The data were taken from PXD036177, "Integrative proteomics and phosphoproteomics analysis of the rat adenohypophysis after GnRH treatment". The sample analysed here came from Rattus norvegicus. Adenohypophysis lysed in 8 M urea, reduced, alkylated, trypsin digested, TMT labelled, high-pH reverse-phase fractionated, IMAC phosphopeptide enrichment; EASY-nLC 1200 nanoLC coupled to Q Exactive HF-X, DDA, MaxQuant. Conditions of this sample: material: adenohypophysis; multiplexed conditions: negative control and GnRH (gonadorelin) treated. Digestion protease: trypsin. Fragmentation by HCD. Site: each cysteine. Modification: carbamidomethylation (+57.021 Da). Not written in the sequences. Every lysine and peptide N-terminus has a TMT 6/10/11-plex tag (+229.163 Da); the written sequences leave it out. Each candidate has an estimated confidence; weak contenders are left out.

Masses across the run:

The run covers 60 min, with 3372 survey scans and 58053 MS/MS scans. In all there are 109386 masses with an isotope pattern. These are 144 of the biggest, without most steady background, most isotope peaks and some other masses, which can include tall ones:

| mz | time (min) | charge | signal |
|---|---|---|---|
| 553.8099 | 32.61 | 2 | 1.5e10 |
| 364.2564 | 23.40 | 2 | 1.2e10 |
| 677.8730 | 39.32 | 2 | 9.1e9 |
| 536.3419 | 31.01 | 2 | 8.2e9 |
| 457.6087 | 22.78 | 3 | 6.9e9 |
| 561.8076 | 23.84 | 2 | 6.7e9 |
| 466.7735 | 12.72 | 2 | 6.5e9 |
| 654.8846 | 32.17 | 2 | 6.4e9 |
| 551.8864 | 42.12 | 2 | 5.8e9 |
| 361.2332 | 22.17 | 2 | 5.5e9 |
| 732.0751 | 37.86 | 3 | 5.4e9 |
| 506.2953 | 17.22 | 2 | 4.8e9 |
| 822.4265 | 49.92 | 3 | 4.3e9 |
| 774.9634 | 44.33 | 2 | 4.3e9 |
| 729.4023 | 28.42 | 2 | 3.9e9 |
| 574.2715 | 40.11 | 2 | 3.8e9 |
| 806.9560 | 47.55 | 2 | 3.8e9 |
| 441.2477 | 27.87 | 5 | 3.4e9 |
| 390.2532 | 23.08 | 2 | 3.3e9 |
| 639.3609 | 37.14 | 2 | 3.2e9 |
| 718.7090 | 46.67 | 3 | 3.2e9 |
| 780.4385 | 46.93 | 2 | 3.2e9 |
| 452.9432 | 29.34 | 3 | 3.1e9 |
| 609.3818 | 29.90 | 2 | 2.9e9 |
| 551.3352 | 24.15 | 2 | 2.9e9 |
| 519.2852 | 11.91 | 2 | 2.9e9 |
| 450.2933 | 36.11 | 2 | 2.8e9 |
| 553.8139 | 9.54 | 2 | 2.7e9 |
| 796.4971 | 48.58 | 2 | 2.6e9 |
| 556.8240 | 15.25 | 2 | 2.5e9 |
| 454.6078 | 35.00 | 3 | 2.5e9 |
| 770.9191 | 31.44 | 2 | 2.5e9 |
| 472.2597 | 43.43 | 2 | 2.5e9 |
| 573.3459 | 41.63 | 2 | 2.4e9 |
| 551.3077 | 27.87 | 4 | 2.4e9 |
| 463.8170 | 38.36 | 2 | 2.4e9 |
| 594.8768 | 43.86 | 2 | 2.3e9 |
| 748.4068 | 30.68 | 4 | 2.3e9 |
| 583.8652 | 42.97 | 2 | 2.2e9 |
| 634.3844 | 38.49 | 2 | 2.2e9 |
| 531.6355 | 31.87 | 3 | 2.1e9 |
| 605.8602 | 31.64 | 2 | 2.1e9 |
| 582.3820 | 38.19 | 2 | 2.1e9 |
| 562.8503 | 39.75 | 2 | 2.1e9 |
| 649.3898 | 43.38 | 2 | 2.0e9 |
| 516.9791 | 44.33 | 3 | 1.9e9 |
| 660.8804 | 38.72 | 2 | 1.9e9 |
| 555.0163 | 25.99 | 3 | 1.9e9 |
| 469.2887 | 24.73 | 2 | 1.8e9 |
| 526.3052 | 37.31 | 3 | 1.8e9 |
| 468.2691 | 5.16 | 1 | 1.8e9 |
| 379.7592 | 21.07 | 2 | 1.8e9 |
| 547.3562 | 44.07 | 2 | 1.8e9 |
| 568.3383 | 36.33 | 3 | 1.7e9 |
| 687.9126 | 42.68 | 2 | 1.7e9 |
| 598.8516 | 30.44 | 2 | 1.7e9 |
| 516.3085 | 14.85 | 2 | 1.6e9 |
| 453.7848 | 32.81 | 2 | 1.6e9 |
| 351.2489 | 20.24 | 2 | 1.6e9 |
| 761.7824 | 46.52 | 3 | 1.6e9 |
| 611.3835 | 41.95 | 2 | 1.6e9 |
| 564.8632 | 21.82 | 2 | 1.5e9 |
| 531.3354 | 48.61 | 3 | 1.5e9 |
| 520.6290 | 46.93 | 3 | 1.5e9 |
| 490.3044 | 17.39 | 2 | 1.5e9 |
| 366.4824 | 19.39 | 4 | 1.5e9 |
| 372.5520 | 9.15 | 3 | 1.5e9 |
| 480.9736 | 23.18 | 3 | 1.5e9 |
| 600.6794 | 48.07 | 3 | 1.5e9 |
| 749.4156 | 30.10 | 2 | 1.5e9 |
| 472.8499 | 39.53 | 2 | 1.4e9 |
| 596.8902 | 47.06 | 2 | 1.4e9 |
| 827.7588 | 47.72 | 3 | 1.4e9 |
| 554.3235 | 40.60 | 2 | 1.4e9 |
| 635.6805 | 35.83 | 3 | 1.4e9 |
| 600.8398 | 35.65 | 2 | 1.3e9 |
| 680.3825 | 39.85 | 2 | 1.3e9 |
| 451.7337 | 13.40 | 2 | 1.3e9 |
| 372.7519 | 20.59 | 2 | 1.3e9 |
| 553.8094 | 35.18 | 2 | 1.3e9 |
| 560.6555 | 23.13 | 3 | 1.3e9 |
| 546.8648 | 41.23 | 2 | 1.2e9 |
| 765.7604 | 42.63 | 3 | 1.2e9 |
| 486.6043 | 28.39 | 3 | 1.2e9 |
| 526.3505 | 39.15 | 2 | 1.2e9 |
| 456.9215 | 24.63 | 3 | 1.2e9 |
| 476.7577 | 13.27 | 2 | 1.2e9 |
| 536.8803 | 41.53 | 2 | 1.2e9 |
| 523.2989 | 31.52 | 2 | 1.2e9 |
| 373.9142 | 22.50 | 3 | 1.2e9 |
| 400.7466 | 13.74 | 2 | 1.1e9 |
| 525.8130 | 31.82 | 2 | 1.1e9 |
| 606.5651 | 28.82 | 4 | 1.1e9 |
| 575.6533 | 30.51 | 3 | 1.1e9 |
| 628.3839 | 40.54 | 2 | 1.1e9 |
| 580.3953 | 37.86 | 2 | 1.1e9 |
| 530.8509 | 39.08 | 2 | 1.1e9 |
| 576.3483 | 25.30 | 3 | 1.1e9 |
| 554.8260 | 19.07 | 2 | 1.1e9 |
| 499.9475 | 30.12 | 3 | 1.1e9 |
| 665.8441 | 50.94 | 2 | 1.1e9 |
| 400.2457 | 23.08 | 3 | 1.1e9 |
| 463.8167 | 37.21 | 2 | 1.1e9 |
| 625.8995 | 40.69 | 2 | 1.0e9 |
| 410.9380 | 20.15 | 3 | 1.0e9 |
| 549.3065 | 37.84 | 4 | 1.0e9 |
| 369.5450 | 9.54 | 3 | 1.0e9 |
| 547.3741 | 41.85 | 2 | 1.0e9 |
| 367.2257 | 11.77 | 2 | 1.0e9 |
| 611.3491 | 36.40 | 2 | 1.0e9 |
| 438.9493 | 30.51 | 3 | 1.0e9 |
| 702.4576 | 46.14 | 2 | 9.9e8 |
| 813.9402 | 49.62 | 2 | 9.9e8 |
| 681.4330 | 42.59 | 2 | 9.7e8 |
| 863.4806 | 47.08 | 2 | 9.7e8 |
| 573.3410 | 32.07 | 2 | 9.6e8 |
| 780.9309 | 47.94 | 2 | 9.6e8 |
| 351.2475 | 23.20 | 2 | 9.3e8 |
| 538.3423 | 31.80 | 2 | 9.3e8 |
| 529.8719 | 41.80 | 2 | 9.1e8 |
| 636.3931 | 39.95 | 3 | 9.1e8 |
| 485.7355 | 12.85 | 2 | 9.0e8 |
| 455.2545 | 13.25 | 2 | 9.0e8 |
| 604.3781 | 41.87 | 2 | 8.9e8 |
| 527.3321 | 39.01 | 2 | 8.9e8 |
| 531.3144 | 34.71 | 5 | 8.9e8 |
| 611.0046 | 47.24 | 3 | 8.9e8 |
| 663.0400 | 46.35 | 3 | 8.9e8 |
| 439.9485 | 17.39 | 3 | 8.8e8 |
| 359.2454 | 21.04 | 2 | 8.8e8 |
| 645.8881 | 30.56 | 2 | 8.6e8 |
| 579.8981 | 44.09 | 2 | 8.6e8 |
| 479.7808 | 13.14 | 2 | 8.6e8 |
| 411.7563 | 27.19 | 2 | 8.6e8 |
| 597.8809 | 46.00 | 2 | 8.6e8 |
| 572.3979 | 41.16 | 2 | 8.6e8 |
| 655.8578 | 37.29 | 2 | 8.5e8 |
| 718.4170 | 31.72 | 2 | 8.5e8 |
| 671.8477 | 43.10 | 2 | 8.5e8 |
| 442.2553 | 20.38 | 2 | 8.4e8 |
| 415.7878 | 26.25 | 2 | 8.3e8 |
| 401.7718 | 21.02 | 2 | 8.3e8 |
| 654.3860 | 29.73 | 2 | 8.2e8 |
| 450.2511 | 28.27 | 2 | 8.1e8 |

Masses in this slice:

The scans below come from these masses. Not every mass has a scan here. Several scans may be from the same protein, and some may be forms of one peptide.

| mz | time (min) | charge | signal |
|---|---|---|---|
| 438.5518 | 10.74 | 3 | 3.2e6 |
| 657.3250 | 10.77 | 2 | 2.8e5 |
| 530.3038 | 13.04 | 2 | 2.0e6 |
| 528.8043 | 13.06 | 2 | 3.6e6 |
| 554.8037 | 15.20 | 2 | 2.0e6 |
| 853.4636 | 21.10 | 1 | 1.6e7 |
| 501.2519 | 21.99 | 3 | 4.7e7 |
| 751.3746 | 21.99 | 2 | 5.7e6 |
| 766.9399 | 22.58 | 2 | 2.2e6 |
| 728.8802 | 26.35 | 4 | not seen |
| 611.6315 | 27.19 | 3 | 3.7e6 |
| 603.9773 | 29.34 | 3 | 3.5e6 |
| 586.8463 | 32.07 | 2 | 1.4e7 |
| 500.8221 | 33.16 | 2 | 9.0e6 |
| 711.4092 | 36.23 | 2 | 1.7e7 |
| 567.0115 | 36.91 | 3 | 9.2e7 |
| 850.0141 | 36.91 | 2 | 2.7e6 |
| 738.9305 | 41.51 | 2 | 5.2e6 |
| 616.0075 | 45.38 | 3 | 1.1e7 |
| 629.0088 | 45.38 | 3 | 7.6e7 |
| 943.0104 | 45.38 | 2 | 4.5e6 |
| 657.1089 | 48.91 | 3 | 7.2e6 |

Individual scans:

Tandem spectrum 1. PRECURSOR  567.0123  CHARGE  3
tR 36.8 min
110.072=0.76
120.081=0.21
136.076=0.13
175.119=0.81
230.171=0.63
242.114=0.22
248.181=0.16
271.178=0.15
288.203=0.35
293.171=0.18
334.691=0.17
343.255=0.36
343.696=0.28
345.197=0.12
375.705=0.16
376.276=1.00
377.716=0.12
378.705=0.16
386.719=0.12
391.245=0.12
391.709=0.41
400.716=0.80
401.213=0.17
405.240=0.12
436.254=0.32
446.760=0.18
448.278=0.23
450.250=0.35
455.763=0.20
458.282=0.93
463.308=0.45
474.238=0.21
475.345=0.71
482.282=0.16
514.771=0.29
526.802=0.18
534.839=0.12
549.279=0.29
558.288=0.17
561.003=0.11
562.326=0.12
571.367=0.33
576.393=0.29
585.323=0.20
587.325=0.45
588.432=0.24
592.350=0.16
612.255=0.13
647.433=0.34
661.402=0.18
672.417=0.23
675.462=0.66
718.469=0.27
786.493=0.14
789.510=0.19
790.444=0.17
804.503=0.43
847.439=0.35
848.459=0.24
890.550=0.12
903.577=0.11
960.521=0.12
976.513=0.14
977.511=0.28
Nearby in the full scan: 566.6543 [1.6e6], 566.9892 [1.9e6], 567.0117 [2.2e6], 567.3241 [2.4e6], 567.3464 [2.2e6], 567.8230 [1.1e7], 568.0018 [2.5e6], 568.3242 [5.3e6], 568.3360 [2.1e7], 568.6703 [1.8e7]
Proposed sequence: LLDTHTAAALSK (prob. 98%)
Source protein: NADH:ubiquinone oxidoreductase subunit V3 (Ndufv3, G3V644)
Ion assignments:
- 376.276: y1
- 463.308: y2
- 576.393: y3
- 647.433: y4
- 718.469: y5
- 789.510: y6
- 890.550: y7
- 343.255: b1
- 571.367: b3
- 672.417: b4
- 405.240: b5(2+)
- 455.763: b6(2+)
- 526.802: b8(2+)
- 562.326: b9(2+)
- 446.760: b6-H2O(2+)
- 482.282: b7-H2O(2+)
- 561.003: prec-H2O(3+)
- 110.072: imm. H
- 230.171: intact tag
Likely also present: DEIPYLR (2+), giving y1 175.119, y2 288.203, b2 474.238, b3 587.325, y5 661.402, y6 790.444, b5 847.439, b6 960.521

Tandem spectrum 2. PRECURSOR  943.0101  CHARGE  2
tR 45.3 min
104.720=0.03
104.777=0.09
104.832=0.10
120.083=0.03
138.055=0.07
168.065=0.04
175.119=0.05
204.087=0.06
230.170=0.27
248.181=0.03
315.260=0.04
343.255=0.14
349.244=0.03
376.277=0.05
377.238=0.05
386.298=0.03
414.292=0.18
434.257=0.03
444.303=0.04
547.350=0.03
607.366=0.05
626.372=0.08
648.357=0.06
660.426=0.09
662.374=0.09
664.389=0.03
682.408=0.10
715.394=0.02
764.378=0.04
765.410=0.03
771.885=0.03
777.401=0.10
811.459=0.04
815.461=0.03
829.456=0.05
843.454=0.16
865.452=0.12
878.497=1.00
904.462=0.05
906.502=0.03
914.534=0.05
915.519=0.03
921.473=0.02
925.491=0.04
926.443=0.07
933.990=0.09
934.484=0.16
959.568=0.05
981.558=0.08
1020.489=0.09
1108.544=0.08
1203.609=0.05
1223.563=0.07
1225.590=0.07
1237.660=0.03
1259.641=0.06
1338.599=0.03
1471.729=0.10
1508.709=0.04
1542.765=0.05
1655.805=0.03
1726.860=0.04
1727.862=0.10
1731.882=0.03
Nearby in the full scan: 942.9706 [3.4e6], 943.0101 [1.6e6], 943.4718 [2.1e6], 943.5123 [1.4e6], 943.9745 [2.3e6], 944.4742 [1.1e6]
Proposed sequence: LAPDYDALDVANK and a sodium ion in place of a proton (+21.982 Da), position not fixed by the fragments (prob. 90%)
Source protein: Large ribosomal subunit protein uL23 (Rpl23a, P62752)
Ion assignments:
- 376.277: y1
- 660.426: y4
- 981.558: y7
- 1259.641: y9
- 1471.729: y11
- 1542.765: y12
- 771.885: y12(2+)
- 343.255: b1
- 414.292: b2
- 626.372: b4
- 904.462: b6
- 1225.590: b9
- 315.260: a1
- 386.298: a2
- 230.170: intact tag

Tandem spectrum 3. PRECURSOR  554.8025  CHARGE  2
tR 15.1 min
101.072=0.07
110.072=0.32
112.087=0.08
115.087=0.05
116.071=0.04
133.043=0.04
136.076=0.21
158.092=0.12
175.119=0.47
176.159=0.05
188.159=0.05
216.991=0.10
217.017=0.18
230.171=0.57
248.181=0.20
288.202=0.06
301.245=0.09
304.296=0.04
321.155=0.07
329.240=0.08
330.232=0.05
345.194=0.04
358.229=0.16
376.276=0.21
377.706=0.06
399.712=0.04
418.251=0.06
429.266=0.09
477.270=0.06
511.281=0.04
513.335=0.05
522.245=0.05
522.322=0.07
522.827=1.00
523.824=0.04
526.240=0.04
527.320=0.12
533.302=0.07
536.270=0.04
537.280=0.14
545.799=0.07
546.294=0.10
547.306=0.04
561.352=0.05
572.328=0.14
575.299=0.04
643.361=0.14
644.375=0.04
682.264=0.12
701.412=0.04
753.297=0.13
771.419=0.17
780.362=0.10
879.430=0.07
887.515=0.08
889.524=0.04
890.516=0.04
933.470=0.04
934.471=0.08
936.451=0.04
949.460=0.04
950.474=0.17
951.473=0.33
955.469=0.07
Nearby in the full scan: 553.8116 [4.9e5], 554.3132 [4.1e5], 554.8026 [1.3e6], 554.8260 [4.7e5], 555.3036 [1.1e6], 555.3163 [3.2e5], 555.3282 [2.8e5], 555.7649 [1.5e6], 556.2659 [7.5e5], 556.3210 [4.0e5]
Proposed sequence: VNEAQYR (prob. 95%)
Source protein: cGMP-dependent 3',5'-cyclic phosphodiesterase (Pde2a, Q01062)
Ion assignments:
- 175.119: y1
- 537.280: y4
- 780.362: y6
- 329.240: b1
- 572.328: b3
- 643.361: b4
- 771.419: b5
- 934.471: b6
- 158.092: y1-NH3
- 321.155: y2-NH3
- 301.245: a1
- 545.799: prec-H2O(2+)
- 546.294: prec-NH3(2+)
- 101.072: imm. Q
- 112.087: imm. R-NH3
- 136.076: imm. Y
- 230.171: intact tag

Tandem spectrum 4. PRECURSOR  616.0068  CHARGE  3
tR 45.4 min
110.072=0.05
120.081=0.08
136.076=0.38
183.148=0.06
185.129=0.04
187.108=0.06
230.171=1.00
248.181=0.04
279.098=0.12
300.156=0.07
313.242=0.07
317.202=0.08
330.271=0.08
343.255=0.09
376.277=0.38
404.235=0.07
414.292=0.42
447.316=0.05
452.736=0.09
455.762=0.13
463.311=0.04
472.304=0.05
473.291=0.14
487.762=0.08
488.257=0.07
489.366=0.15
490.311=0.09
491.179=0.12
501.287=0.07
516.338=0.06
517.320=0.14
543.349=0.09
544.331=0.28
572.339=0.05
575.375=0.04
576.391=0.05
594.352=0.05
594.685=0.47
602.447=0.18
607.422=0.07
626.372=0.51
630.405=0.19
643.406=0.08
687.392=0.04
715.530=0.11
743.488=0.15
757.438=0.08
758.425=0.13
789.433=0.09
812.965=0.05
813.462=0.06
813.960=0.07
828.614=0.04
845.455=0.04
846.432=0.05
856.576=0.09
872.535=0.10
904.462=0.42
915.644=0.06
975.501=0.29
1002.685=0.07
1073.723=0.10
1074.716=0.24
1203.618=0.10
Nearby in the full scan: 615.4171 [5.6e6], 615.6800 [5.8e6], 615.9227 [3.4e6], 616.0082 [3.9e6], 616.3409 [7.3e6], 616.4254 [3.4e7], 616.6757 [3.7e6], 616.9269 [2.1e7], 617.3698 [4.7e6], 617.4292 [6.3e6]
Against scan 2, the neutral mass is about 39.01 Da lighter. Shared peaks include that scan's b1, b2, b4, b6 and y1.
Proposed sequence: LAPDYDALDVAN(-17.03)K (prob. 75%); alternatively other (prob. 25%)
Source protein: Large ribosomal subunit protein uL23 (Rpl23a, P62752), if the peptide is right
Ion assignments:
- 376.277: y1
- 473.291: y2
- 544.331: y3
- 758.425: y5
- 343.255: b1
- 414.292: b2
- 626.372: b4
- 789.433: b5
- 904.462: b6
- 975.501: b7
- 1203.618: b9
- 300.156: int. DAL
- 491.179: int. PDYD
- 136.076: imm. Y
- 230.171: intact tag

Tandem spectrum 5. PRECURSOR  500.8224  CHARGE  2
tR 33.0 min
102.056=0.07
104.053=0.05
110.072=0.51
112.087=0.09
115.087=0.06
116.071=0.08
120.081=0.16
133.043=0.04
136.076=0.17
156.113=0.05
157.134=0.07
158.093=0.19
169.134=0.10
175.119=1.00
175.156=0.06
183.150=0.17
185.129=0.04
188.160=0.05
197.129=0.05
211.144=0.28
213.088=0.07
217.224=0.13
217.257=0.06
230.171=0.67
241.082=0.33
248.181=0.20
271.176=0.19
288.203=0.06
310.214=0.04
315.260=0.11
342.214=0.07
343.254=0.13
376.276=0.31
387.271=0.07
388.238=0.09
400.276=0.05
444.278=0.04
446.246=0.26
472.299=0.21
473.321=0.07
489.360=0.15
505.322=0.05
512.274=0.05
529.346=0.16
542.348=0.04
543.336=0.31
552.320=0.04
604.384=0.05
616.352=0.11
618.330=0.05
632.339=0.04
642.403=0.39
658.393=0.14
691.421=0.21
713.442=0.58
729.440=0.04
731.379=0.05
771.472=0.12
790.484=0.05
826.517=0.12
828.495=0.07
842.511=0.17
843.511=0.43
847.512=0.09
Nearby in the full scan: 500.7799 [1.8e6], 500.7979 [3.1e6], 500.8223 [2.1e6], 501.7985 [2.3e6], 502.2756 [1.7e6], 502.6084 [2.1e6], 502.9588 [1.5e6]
Proposed sequence: LEAVALR (prob. 99%)
Source protein: Sorting nexin-30 (Snx30, A0A0G2JUF2)
Ion assignments:
- 175.119: y1
- 288.203: y2
- 529.346: y5
- 658.393: y6
- 343.254: b1
- 472.299: b2
- 543.336: b3
- 642.403: b4
- 713.442: b5
- 826.517: b6
- 158.093: y1-NH3
- 271.176: y2-NH3
- 342.214: y3-NH3
- 315.260: a1
- 102.056: imm. E
- 112.087: imm. R-NH3
- 230.171: intact tag

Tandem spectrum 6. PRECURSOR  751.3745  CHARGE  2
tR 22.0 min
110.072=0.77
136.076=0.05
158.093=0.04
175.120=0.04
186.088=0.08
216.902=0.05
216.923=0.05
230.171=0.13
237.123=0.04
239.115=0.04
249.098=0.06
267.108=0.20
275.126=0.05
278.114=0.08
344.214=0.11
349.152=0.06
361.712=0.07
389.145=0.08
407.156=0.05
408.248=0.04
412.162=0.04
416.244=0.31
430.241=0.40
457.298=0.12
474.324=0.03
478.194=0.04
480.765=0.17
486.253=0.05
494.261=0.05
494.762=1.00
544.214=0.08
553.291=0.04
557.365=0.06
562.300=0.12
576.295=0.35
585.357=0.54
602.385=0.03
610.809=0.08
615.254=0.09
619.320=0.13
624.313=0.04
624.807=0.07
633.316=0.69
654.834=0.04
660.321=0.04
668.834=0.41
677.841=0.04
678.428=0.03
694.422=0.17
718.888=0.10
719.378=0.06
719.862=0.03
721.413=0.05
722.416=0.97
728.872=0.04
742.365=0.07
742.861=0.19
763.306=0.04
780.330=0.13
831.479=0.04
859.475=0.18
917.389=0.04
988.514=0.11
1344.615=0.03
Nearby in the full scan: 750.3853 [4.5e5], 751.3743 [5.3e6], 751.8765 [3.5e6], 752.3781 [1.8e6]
Proposed sequence: NLQHHEYNAF (prob. 99%)
Source protein: NADH:ubiquinone oxidoreductase subunit V3 (Ndufv3, G3V644)
Ion assignments:
- 237.123: y2
- 780.330: y6
- 917.389: y7
- 344.214: b1
- 457.298: b2
- 585.357: b3
- 722.416: b4
- 859.475: b5
- 430.241: b5(2+)
- 988.514: b6
- 494.762: b6(2+)
- 576.295: b7(2+)
- 633.316: b8(2+)
- 668.834: b9(2+)
- 763.306: y6-NH3
- 486.253: b6-NH3(2+)
- 624.313: b8-H2O(2+)
- 624.807: b8-NH3(2+)
- 660.321: b9-NH3(2+)
- 557.365: a3
- 694.422: a4
- 831.479: a5
- 742.365: prec-H2O(2+)
- 742.861: prec-NH3(2+)
- 158.093: int. NA-CO
- 186.088: int. NA
- 239.115: int. HE-CO
- 249.098: int. HE-H2O
- 267.108: int. HE
- 275.126: int. HH
- 278.114: int. YN
- 349.152: int. YNA
- 389.145: int. EYN-H2O
- 407.156: int. EYN
- 478.194: int. EYNA
- 544.214: int. HEYN
- 110.072: imm. H
- 136.076: imm. Y
- 230.171: intact tag

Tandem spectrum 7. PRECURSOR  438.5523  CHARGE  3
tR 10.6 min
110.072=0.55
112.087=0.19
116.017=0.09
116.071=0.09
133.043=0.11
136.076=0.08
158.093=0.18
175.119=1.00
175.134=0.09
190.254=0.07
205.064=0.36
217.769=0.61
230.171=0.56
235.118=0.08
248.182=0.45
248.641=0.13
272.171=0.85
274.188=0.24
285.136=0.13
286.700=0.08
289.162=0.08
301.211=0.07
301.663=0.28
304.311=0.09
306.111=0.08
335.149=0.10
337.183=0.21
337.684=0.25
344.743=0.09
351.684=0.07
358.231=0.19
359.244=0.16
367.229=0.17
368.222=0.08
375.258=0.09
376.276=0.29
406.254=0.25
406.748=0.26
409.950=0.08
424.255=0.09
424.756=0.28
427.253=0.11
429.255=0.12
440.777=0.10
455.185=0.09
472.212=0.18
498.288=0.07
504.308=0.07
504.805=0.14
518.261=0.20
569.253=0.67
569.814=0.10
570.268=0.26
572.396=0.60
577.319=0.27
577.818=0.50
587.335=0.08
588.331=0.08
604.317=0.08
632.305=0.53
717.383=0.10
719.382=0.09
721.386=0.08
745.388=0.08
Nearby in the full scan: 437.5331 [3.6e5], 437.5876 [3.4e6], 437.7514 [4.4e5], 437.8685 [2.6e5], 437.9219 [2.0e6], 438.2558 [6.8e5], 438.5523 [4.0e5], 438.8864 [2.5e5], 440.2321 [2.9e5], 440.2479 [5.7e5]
Proposed sequence: QCNLPHCR (prob. 99%)
Source protein: a variant or close relative of Histone lysine acetyltransferase CREBBP (Crebbp, Q6JHU9)
Ion assignments:
- 175.119: y1
- 335.149: y2
- 472.212: y3
- 569.253: y4
- 285.136: y4(2+)
- 358.231: b1
- 518.261: b2
- 632.305: b3
- 745.388: b4
- 570.268: b7(2+)
- 158.093: y1-NH3
- 455.185: y3-NH3
- 604.317: a3
- 110.072: imm. H
- 112.087: imm. R-NH3
- 133.043: imm. C(cam)
- 230.171: intact tag

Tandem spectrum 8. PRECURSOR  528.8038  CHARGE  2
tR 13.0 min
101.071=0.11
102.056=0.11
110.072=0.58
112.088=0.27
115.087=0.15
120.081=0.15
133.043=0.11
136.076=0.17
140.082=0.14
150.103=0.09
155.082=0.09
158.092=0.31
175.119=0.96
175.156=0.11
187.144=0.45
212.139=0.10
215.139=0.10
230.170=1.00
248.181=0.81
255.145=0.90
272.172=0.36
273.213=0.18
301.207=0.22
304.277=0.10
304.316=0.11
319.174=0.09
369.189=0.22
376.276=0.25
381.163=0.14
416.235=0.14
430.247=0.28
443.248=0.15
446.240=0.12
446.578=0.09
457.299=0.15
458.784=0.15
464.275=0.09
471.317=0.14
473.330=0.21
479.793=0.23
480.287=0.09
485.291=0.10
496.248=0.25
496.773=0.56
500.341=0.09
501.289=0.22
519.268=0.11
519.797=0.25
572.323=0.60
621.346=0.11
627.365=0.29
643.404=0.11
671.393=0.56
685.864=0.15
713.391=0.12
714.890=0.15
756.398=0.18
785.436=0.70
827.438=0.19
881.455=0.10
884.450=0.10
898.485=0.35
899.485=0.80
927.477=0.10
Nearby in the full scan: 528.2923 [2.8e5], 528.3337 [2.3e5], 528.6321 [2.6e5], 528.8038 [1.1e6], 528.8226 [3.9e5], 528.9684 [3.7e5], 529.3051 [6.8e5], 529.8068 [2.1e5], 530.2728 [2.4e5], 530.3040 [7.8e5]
Proposed sequence: AEAAVNPR (prob. 99%)
Source protein: Coiled-coil domain-containing protein 8 (Ccdc8, P62521)
Ion assignments:
- 175.119: y1
- 272.172: y2
- 756.398: y7
- 301.207: b1
- 430.247: b2
- 501.289: b3
- 572.323: b4
- 671.393: b5
- 785.436: b6
- 158.092: y1-NH3
- 255.145: y2-NH3
- 369.189: y3-NH3
- 273.213: a1
- 519.797: prec-H2O(2+)
- 102.056: imm. E
- 112.088: imm. R-NH3
- 230.170: intact tag

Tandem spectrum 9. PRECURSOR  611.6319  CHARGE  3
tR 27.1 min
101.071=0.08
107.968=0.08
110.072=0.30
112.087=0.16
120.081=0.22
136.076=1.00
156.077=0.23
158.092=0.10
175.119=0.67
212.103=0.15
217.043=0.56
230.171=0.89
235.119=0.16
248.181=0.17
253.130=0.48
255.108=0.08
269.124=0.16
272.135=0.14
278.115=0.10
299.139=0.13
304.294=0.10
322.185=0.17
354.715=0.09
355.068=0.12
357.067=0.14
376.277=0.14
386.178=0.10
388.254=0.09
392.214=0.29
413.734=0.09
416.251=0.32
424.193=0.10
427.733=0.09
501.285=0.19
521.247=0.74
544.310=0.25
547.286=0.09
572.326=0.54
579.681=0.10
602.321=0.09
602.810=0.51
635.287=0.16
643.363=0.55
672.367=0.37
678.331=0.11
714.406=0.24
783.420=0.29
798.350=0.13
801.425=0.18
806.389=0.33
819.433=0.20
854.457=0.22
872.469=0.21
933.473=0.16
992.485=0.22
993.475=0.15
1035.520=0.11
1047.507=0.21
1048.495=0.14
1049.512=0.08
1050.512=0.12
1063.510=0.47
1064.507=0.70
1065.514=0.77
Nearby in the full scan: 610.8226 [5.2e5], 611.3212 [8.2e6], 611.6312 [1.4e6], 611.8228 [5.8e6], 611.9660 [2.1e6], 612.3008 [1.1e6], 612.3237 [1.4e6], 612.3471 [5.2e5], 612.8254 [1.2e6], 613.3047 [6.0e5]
Proposed sequence: AAEAAASAYYNPGNPH (prob. 99%)
Source protein: WW domain-binding protein 2 (Wbp2, Q8R478)
Ion assignments:
- 156.077: y1
- 253.130: y2
- 424.193: y4
- 521.247: y5
- 635.287: y6
- 798.350: y7
- 501.285: b3
- 572.326: b4
- 643.363: b5
- 714.406: b6
- 801.425: b7
- 872.469: b8
- 1035.520: b9
- 235.119: y2-H2O
- 783.420: b7-H2O
- 854.457: b8-H2O
- 269.124: int. NPG
- 110.072: imm. H
- 136.076: imm. Y
- 230.171: intact tag

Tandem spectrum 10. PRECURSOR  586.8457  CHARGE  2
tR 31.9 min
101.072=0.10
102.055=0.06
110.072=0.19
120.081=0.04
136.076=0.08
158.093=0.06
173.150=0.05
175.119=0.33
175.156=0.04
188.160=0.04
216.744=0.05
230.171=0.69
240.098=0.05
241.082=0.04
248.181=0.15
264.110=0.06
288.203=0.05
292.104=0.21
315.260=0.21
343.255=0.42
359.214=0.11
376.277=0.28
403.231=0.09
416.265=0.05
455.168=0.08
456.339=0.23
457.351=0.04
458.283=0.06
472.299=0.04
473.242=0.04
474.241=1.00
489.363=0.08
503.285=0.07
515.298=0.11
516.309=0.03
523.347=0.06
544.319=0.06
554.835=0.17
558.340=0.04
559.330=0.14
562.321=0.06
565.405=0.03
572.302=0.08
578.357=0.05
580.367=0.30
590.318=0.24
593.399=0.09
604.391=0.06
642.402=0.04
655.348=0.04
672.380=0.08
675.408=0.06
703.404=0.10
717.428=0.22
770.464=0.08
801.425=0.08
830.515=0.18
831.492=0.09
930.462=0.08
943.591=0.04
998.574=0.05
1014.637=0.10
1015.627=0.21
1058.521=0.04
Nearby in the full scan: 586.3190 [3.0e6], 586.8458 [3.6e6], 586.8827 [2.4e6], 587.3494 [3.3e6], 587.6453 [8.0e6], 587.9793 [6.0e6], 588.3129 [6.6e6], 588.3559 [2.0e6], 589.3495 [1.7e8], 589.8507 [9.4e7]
Proposed sequence: LLDAQVER (prob. 95%)
Source protein: Isoform 4 of Ras/Rap GTPase-activating protein SynGAP (Syngap1, Q9QUH6-4)
Ion assignments:
- 175.119: y1
- 403.231: y3
- 343.255: b1
- 456.339: b2
- 642.402: b4
- 770.464: b5
- 998.574: b7
- 158.093: y1-NH3
- 315.260: a1
- 101.072: imm. Q
- 102.055: imm. E
- 230.171: intact tag
Likely also present: ICSLQEEQQQLR (3+), giving y2 288.203, y3 416.265, b2 503.285, y4 544.319, b3 590.318, y5 672.380, b4 703.404, y6 801.425, y7 930.462, y8 1058.521

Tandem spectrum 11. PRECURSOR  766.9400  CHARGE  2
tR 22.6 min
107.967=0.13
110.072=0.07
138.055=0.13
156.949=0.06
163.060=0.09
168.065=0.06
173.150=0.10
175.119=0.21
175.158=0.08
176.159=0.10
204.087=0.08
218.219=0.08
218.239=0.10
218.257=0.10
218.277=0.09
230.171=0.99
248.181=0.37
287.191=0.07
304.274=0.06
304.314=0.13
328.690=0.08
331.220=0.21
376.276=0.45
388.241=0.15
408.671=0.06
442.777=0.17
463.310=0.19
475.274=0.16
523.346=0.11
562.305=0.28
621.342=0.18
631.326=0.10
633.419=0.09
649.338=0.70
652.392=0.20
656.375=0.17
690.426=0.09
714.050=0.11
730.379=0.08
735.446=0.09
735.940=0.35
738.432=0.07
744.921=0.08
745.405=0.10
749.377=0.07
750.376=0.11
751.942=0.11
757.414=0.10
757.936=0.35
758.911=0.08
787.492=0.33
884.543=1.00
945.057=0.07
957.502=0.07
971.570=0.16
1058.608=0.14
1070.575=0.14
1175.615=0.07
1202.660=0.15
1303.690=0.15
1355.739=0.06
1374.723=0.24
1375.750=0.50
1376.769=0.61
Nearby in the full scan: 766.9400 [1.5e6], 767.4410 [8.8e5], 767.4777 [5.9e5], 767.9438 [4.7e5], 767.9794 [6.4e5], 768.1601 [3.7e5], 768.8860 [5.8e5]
Proposed sequence: TGSSSPPGGLSK (prob. 99%)
Source protein: Paxillin (Pxn, Q66H76)
Ion assignments:
- 376.276: y1
- 463.310: y2
- 633.419: y4
- 787.492: y6
- 884.543: y7
- 442.777: y7(2+)
- 971.570: y8
- 1058.608: y9
- 1202.660: y11
- 331.220: b1
- 388.241: b2
- 475.274: b3
- 562.305: b4
- 649.338: b5
- 1070.575: b10
- 631.326: b5-H2O
- 621.342: a5
- 757.936: prec-H2O(2+)
- 230.171: intact tag

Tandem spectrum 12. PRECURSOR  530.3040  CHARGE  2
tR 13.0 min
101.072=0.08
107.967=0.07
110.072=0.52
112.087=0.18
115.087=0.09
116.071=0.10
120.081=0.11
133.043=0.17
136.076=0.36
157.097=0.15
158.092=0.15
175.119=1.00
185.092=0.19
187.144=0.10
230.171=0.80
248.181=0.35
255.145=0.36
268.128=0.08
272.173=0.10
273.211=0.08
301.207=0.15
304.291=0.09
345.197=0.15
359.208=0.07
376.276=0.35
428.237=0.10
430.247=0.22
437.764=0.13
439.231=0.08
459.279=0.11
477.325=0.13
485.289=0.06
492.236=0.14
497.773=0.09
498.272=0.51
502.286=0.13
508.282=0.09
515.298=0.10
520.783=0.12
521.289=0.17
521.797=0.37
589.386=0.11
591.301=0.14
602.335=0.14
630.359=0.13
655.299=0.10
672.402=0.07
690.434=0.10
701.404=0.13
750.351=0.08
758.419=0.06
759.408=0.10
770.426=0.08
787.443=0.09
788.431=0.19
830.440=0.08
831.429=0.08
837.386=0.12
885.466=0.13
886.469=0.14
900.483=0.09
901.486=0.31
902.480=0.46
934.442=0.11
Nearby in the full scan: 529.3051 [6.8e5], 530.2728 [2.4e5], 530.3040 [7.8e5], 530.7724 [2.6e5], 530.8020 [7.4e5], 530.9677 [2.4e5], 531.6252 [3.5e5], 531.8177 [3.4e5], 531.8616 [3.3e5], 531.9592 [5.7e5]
Proposed sequence: AEATVSPR (prob. 99%)
Source protein: Coiled-coil domain-containing protein 8 (Ccdc8, P62521)
Ion assignments:
- 175.119: y1
- 272.173: y2
- 359.208: y3
- 630.359: y6
- 759.408: y7
- 301.207: b1
- 430.247: b2
- 602.335: b4
- 701.404: b5
- 788.431: b6
- 158.092: y1-NH3
- 255.145: y2-NH3
- 770.426: b6-H2O
- 273.211: a1
- 521.797: prec-NH3(2+)
- 112.087: imm. R-NH3
- 230.171: intact tag

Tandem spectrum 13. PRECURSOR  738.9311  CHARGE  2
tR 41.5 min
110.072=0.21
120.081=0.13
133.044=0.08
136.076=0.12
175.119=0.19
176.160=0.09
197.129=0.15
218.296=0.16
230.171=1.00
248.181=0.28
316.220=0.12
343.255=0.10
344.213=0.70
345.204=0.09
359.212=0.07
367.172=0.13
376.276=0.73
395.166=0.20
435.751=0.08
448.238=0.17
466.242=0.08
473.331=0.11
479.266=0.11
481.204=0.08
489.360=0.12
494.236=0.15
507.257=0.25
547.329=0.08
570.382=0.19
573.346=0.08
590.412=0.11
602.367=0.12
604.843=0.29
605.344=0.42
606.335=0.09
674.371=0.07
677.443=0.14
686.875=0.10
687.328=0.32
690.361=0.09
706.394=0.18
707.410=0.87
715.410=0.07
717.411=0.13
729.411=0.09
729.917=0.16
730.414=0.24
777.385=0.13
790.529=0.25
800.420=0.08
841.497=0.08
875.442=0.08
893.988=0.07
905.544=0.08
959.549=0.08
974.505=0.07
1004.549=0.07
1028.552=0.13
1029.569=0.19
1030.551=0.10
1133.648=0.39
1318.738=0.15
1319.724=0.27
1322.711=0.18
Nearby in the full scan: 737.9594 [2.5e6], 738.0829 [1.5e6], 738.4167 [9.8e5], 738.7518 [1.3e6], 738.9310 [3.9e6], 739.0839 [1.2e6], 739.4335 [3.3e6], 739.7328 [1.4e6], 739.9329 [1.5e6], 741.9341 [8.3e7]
Proposed sequence: NPMDLSTIK (prob. 99%)
Source protein: Histone lysine acetyltransferase CREBBP (Crebbp, Q6JHU9)
Ion assignments:
- 376.276: y1
- 489.360: y2
- 590.412: y3
- 677.443: y4
- 790.529: y5
- 905.544: y6
- 1133.648: y8
- 344.213: b1
- 687.328: b4
- 800.420: b5
- 316.220: a1
- 729.917: prec-H2O(2+)
- 730.414: prec-NH3(2+)
- 230.171: intact tag

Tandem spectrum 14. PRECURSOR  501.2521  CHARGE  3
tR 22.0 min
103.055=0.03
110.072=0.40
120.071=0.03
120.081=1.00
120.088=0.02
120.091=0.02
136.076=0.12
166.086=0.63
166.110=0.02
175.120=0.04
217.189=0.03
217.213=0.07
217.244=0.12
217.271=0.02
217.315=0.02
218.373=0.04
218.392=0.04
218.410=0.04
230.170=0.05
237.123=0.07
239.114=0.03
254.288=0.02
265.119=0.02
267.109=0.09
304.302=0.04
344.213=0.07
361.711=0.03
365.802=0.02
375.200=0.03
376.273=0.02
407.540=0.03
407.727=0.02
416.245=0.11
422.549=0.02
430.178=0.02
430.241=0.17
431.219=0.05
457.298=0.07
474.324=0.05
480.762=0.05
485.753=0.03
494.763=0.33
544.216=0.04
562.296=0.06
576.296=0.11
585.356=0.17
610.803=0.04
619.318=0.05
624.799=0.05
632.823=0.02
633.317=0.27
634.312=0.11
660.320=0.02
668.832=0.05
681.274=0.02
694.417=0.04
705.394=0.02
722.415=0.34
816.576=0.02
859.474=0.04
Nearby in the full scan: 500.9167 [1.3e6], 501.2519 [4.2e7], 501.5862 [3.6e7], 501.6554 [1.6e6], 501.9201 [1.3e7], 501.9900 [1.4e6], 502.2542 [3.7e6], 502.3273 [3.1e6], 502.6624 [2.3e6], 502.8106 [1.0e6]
The same neutral mass as scan 6, at another charge and at about the same time. The peaks in common include that scan's b4, b5, b5(2+), b6(2+), b7(2+), b8(2+), b9(2+) and y2.
Proposed sequence: NLQHHEYNAF (prob. 99%)
Source protein: NADH:ubiquinone oxidoreductase subunit V3 (Ndufv3, G3V644)
Ion assignments:
- 166.086: y1
- 237.123: y2
- 344.213: b1
- 457.298: b2
- 585.356: b3
- 722.415: b4
- 361.711: b4(2+)
- 859.474: b5
- 430.241: b5(2+)
- 494.763: b6(2+)
- 576.296: b7(2+)
- 633.317: b8(2+)
- 668.832: b9(2+)
- 705.394: b4-NH3
- 485.753: b6-H2O(2+)
- 624.799: b8-NH3(2+)
- 660.320: b9-NH3(2+)
- 694.417: a4
- 239.114: int. HE-CO
- 267.109: int. HE
- 544.216: int. HEYN
- 110.072: imm. H
- 120.081: imm. F
- 136.076: imm. Y
- 230.170: intact tag

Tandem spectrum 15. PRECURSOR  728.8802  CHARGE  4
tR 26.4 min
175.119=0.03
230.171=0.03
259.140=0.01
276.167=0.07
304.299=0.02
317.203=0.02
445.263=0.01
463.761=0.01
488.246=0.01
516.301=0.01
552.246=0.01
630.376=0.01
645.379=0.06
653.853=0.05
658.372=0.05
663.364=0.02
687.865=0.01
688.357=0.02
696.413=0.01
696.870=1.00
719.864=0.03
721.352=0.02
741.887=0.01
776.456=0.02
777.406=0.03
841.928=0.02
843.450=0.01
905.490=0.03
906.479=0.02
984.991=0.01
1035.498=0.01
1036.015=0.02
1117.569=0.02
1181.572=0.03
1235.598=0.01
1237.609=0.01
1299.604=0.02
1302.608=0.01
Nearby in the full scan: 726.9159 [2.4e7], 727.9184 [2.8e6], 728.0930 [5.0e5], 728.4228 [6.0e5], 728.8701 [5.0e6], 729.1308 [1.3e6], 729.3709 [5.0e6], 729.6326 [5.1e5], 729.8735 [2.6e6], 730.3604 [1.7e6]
Proposed sequence: VSTQPTTGTQEASAELRPAAAPESGAR (prob. 90%)
Source protein: NADH:ubiquinone oxidoreductase subunit V3 (Ndufv3, G3V644)
Ion assignments:
- 175.119: y1
- 741.887: y15(2+)
- 777.406: y16(2+)
- 841.928: y17(2+)
- 984.991: y20(2+)
- 645.379: b4
- 653.853: y13-H2O(2+)
- 230.171: intact tag

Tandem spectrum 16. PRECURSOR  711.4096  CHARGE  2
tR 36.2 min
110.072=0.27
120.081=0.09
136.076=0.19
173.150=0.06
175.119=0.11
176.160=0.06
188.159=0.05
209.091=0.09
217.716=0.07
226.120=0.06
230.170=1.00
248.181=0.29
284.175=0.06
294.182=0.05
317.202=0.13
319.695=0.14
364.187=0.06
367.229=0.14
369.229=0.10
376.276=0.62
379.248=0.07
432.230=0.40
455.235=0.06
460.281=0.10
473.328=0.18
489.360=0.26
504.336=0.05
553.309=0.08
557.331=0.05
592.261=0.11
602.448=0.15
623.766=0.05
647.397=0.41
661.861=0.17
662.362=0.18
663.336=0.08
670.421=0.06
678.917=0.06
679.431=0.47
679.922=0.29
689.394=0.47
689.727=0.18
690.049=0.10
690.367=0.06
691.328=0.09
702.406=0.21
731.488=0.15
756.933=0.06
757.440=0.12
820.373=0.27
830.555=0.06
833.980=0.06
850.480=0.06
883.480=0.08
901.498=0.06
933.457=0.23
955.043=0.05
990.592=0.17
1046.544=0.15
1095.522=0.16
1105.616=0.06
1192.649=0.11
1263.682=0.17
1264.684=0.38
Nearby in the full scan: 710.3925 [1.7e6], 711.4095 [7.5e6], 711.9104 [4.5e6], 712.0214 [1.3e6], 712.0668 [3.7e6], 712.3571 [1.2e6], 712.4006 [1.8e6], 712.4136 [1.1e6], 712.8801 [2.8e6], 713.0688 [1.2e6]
Proposed sequence: SDCVEILK (prob. 99%)
Source protein: Reversion-inducing-cysteine-rich protein with kazal motifs (Reck, A0A8I5ZRL0)
Ion assignments:
- 376.276: y1
- 489.360: y2
- 602.448: y3
- 731.488: y4
- 830.555: y5
- 990.592: y6
- 1105.616: y7
- 553.309: y7(2+)
- 317.202: b1
- 432.230: b2
- 592.261: b3
- 691.328: b4
- 820.373: b5
- 933.457: b6
- 1046.544: b7
- 663.336: a4
- 702.406: prec-H2O(2+)
- 230.170: intact tag

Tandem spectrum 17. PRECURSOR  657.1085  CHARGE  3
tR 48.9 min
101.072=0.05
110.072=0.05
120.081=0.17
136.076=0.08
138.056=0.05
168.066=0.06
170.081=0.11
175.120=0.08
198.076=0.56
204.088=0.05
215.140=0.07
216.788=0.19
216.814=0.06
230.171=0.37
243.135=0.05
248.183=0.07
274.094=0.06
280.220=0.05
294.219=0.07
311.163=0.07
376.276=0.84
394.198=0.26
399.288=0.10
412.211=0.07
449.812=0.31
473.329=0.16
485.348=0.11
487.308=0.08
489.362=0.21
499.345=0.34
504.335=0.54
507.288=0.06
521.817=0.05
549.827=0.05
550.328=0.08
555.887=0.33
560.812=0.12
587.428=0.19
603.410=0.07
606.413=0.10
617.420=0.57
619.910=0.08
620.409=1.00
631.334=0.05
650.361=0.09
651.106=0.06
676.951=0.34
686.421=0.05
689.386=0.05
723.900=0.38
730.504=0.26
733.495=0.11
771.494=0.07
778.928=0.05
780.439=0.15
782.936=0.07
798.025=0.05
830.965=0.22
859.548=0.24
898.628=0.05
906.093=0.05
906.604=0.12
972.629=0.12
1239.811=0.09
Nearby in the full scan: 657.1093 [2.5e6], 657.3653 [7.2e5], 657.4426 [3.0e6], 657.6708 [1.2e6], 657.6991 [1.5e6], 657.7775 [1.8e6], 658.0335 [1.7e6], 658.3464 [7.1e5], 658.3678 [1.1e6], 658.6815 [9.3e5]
Proposed sequence: KPITVLEILQK (prob. 99%)
Source protein: Reversion-inducing-cysteine-rich protein with kazal motifs (Reck, A0A8I5ZRL0)
Ion assignments:
- 376.276: y1
- 504.335: y2
- 617.420: y3
- 730.504: y4
- 859.548: y5
- 972.629: y6
- 587.428: b1
- 294.219: b1(2+)
- 399.288: b3(2+)
- 449.812: b4(2+)
- 499.345: b5(2+)
- 555.887: b6(2+)
- 1239.811: b7
- 620.409: b7(2+)
- 676.951: b8(2+)
- 733.495: b9(2+)
- 487.308: y2-NH3
- 651.106: prec-H2O(3+)
- 215.140: int. IT
- 243.135: int. LE
- 101.072: imm. Q
- 230.171: intact tag

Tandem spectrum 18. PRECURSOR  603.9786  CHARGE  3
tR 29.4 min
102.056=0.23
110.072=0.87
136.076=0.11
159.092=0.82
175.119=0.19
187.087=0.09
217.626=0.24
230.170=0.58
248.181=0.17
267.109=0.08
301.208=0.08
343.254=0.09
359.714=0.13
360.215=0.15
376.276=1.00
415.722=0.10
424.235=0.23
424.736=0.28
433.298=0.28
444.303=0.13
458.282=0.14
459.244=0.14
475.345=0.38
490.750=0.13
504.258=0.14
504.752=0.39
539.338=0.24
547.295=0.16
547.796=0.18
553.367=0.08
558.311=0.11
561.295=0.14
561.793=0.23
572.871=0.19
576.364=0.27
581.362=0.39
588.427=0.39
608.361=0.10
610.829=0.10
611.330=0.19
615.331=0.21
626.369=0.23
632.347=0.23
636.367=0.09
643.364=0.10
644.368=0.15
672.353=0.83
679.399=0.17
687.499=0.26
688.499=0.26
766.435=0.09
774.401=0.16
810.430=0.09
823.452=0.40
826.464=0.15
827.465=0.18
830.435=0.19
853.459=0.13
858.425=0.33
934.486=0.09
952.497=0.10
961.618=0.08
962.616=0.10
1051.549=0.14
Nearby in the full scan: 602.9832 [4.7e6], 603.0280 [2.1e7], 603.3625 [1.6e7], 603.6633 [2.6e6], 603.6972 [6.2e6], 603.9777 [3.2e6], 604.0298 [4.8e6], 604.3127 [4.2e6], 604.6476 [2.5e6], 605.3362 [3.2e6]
Proposed sequence: AEAGGGWEGSAS(-18.01)YK (prob. 55%); alternatively AEAGGGWEGS(-18.01)ASYK (prob. 25%); alternatively other (prob. 20%)
Source protein: WW domain-binding protein 2 (Wbp2, Q8R478), if the peptide is right
Ion assignments for the leading candidate:
- 376.276: y1
- 539.338: y2
- 608.361: y3
- 679.399: y4
- 766.435: y5
- 823.452: y6
- 952.497: y7
- 301.208: b1
- 558.311: b4
- 615.331: b5
- 672.353: b6
- 858.425: b7
- 934.486: y7-H2O
- 830.435: a7
- 102.056: imm. E
- 136.076: imm. Y
- 159.092: imm. W
- 230.170: intact tag

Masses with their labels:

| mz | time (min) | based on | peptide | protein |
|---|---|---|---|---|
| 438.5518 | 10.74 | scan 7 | QCNLPHCR | a variant or close relative of Crebbp |
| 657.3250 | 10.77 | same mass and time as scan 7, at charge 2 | QCNLPHCR | a variant or close relative of Crebbp |
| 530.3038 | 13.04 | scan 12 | AEATVSPR | Ccdc8 |
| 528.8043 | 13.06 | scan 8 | AEAAVNPR | Ccdc8 |
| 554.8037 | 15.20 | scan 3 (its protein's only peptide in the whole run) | VNEAQYR | Pde2a (rests on one peptide) |
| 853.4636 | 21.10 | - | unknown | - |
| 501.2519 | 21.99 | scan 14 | NLQHHEYNAF | Ndufv3 |
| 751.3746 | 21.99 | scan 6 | NLQHHEYNAF | Ndufv3 |
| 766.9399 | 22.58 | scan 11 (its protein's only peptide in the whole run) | TGSSSPPGGLSK | Pxn (rests on one peptide) |
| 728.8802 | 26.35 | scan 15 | VSTQPTTGTQEASAELRPAAAPESGAR | Ndufv3 |
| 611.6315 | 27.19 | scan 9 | AAEAAASAYYNPGNPH | Wbp2 |
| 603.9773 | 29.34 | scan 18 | AEAGGGWEGSAS(-18.01)YK (uncertain) | Wbp2, if the peptide is right |
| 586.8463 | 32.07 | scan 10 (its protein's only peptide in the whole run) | LLDAQVER | Syngap1 (rests on one peptide) |
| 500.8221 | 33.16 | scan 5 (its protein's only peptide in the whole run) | LEAVALR | Snx30 (rests on one peptide) |
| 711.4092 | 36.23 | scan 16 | SDCVEILK | Reck |
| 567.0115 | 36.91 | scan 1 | LLDTHTAAALSK | Ndufv3 |
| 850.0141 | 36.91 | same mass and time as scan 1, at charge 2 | LLDTHTAAALSK | Ndufv3 |
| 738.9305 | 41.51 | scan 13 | NPMDLSTIK | Crebbp |
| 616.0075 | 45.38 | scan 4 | LAPDYDALDVAN(-17.03)K (uncertain) | Rpl23a, if the peptide is right |
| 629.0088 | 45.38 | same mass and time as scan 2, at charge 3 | LAPDYDALDVANK with a sodium ion in place of a proton (+21.982 Da); the site is not settled | Rpl23a |
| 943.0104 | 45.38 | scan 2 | LAPDYDALDVANK with a sodium ion in place of a proton (+21.982 Da) (unlocalised) | Rpl23a |
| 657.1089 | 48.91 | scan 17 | KPITVLEILQK | Reck |

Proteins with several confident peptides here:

- Scans 1, 6, 14 and 15: 3 peptides of NADH:ubiquinone oxidoreductase subunit V3 (Ndufv3, G3V644). These scans cover residues 68-79, 288-314 and 423-432 of its 458 residues.
- Scans 7 and 13: 2 peptides of Histone lysine acetyltransferase CREBBP (Crebbp, Q6JHU9) or of its close relatives.
- Scans 8 and 12: 2 peptides of Coiled-coil domain-containing protein 8 (Ccdc8, P62521). These scans cover residues 396-403 and 476-483 of its 643 residues.
- Scans 16 and 17: 2 peptides of Reversion-inducing-cysteine-rich protein with kazal motifs (Reck, A0A8I5ZRL0). These scans cover residues 461-468 and 878-888 of its 999 residues.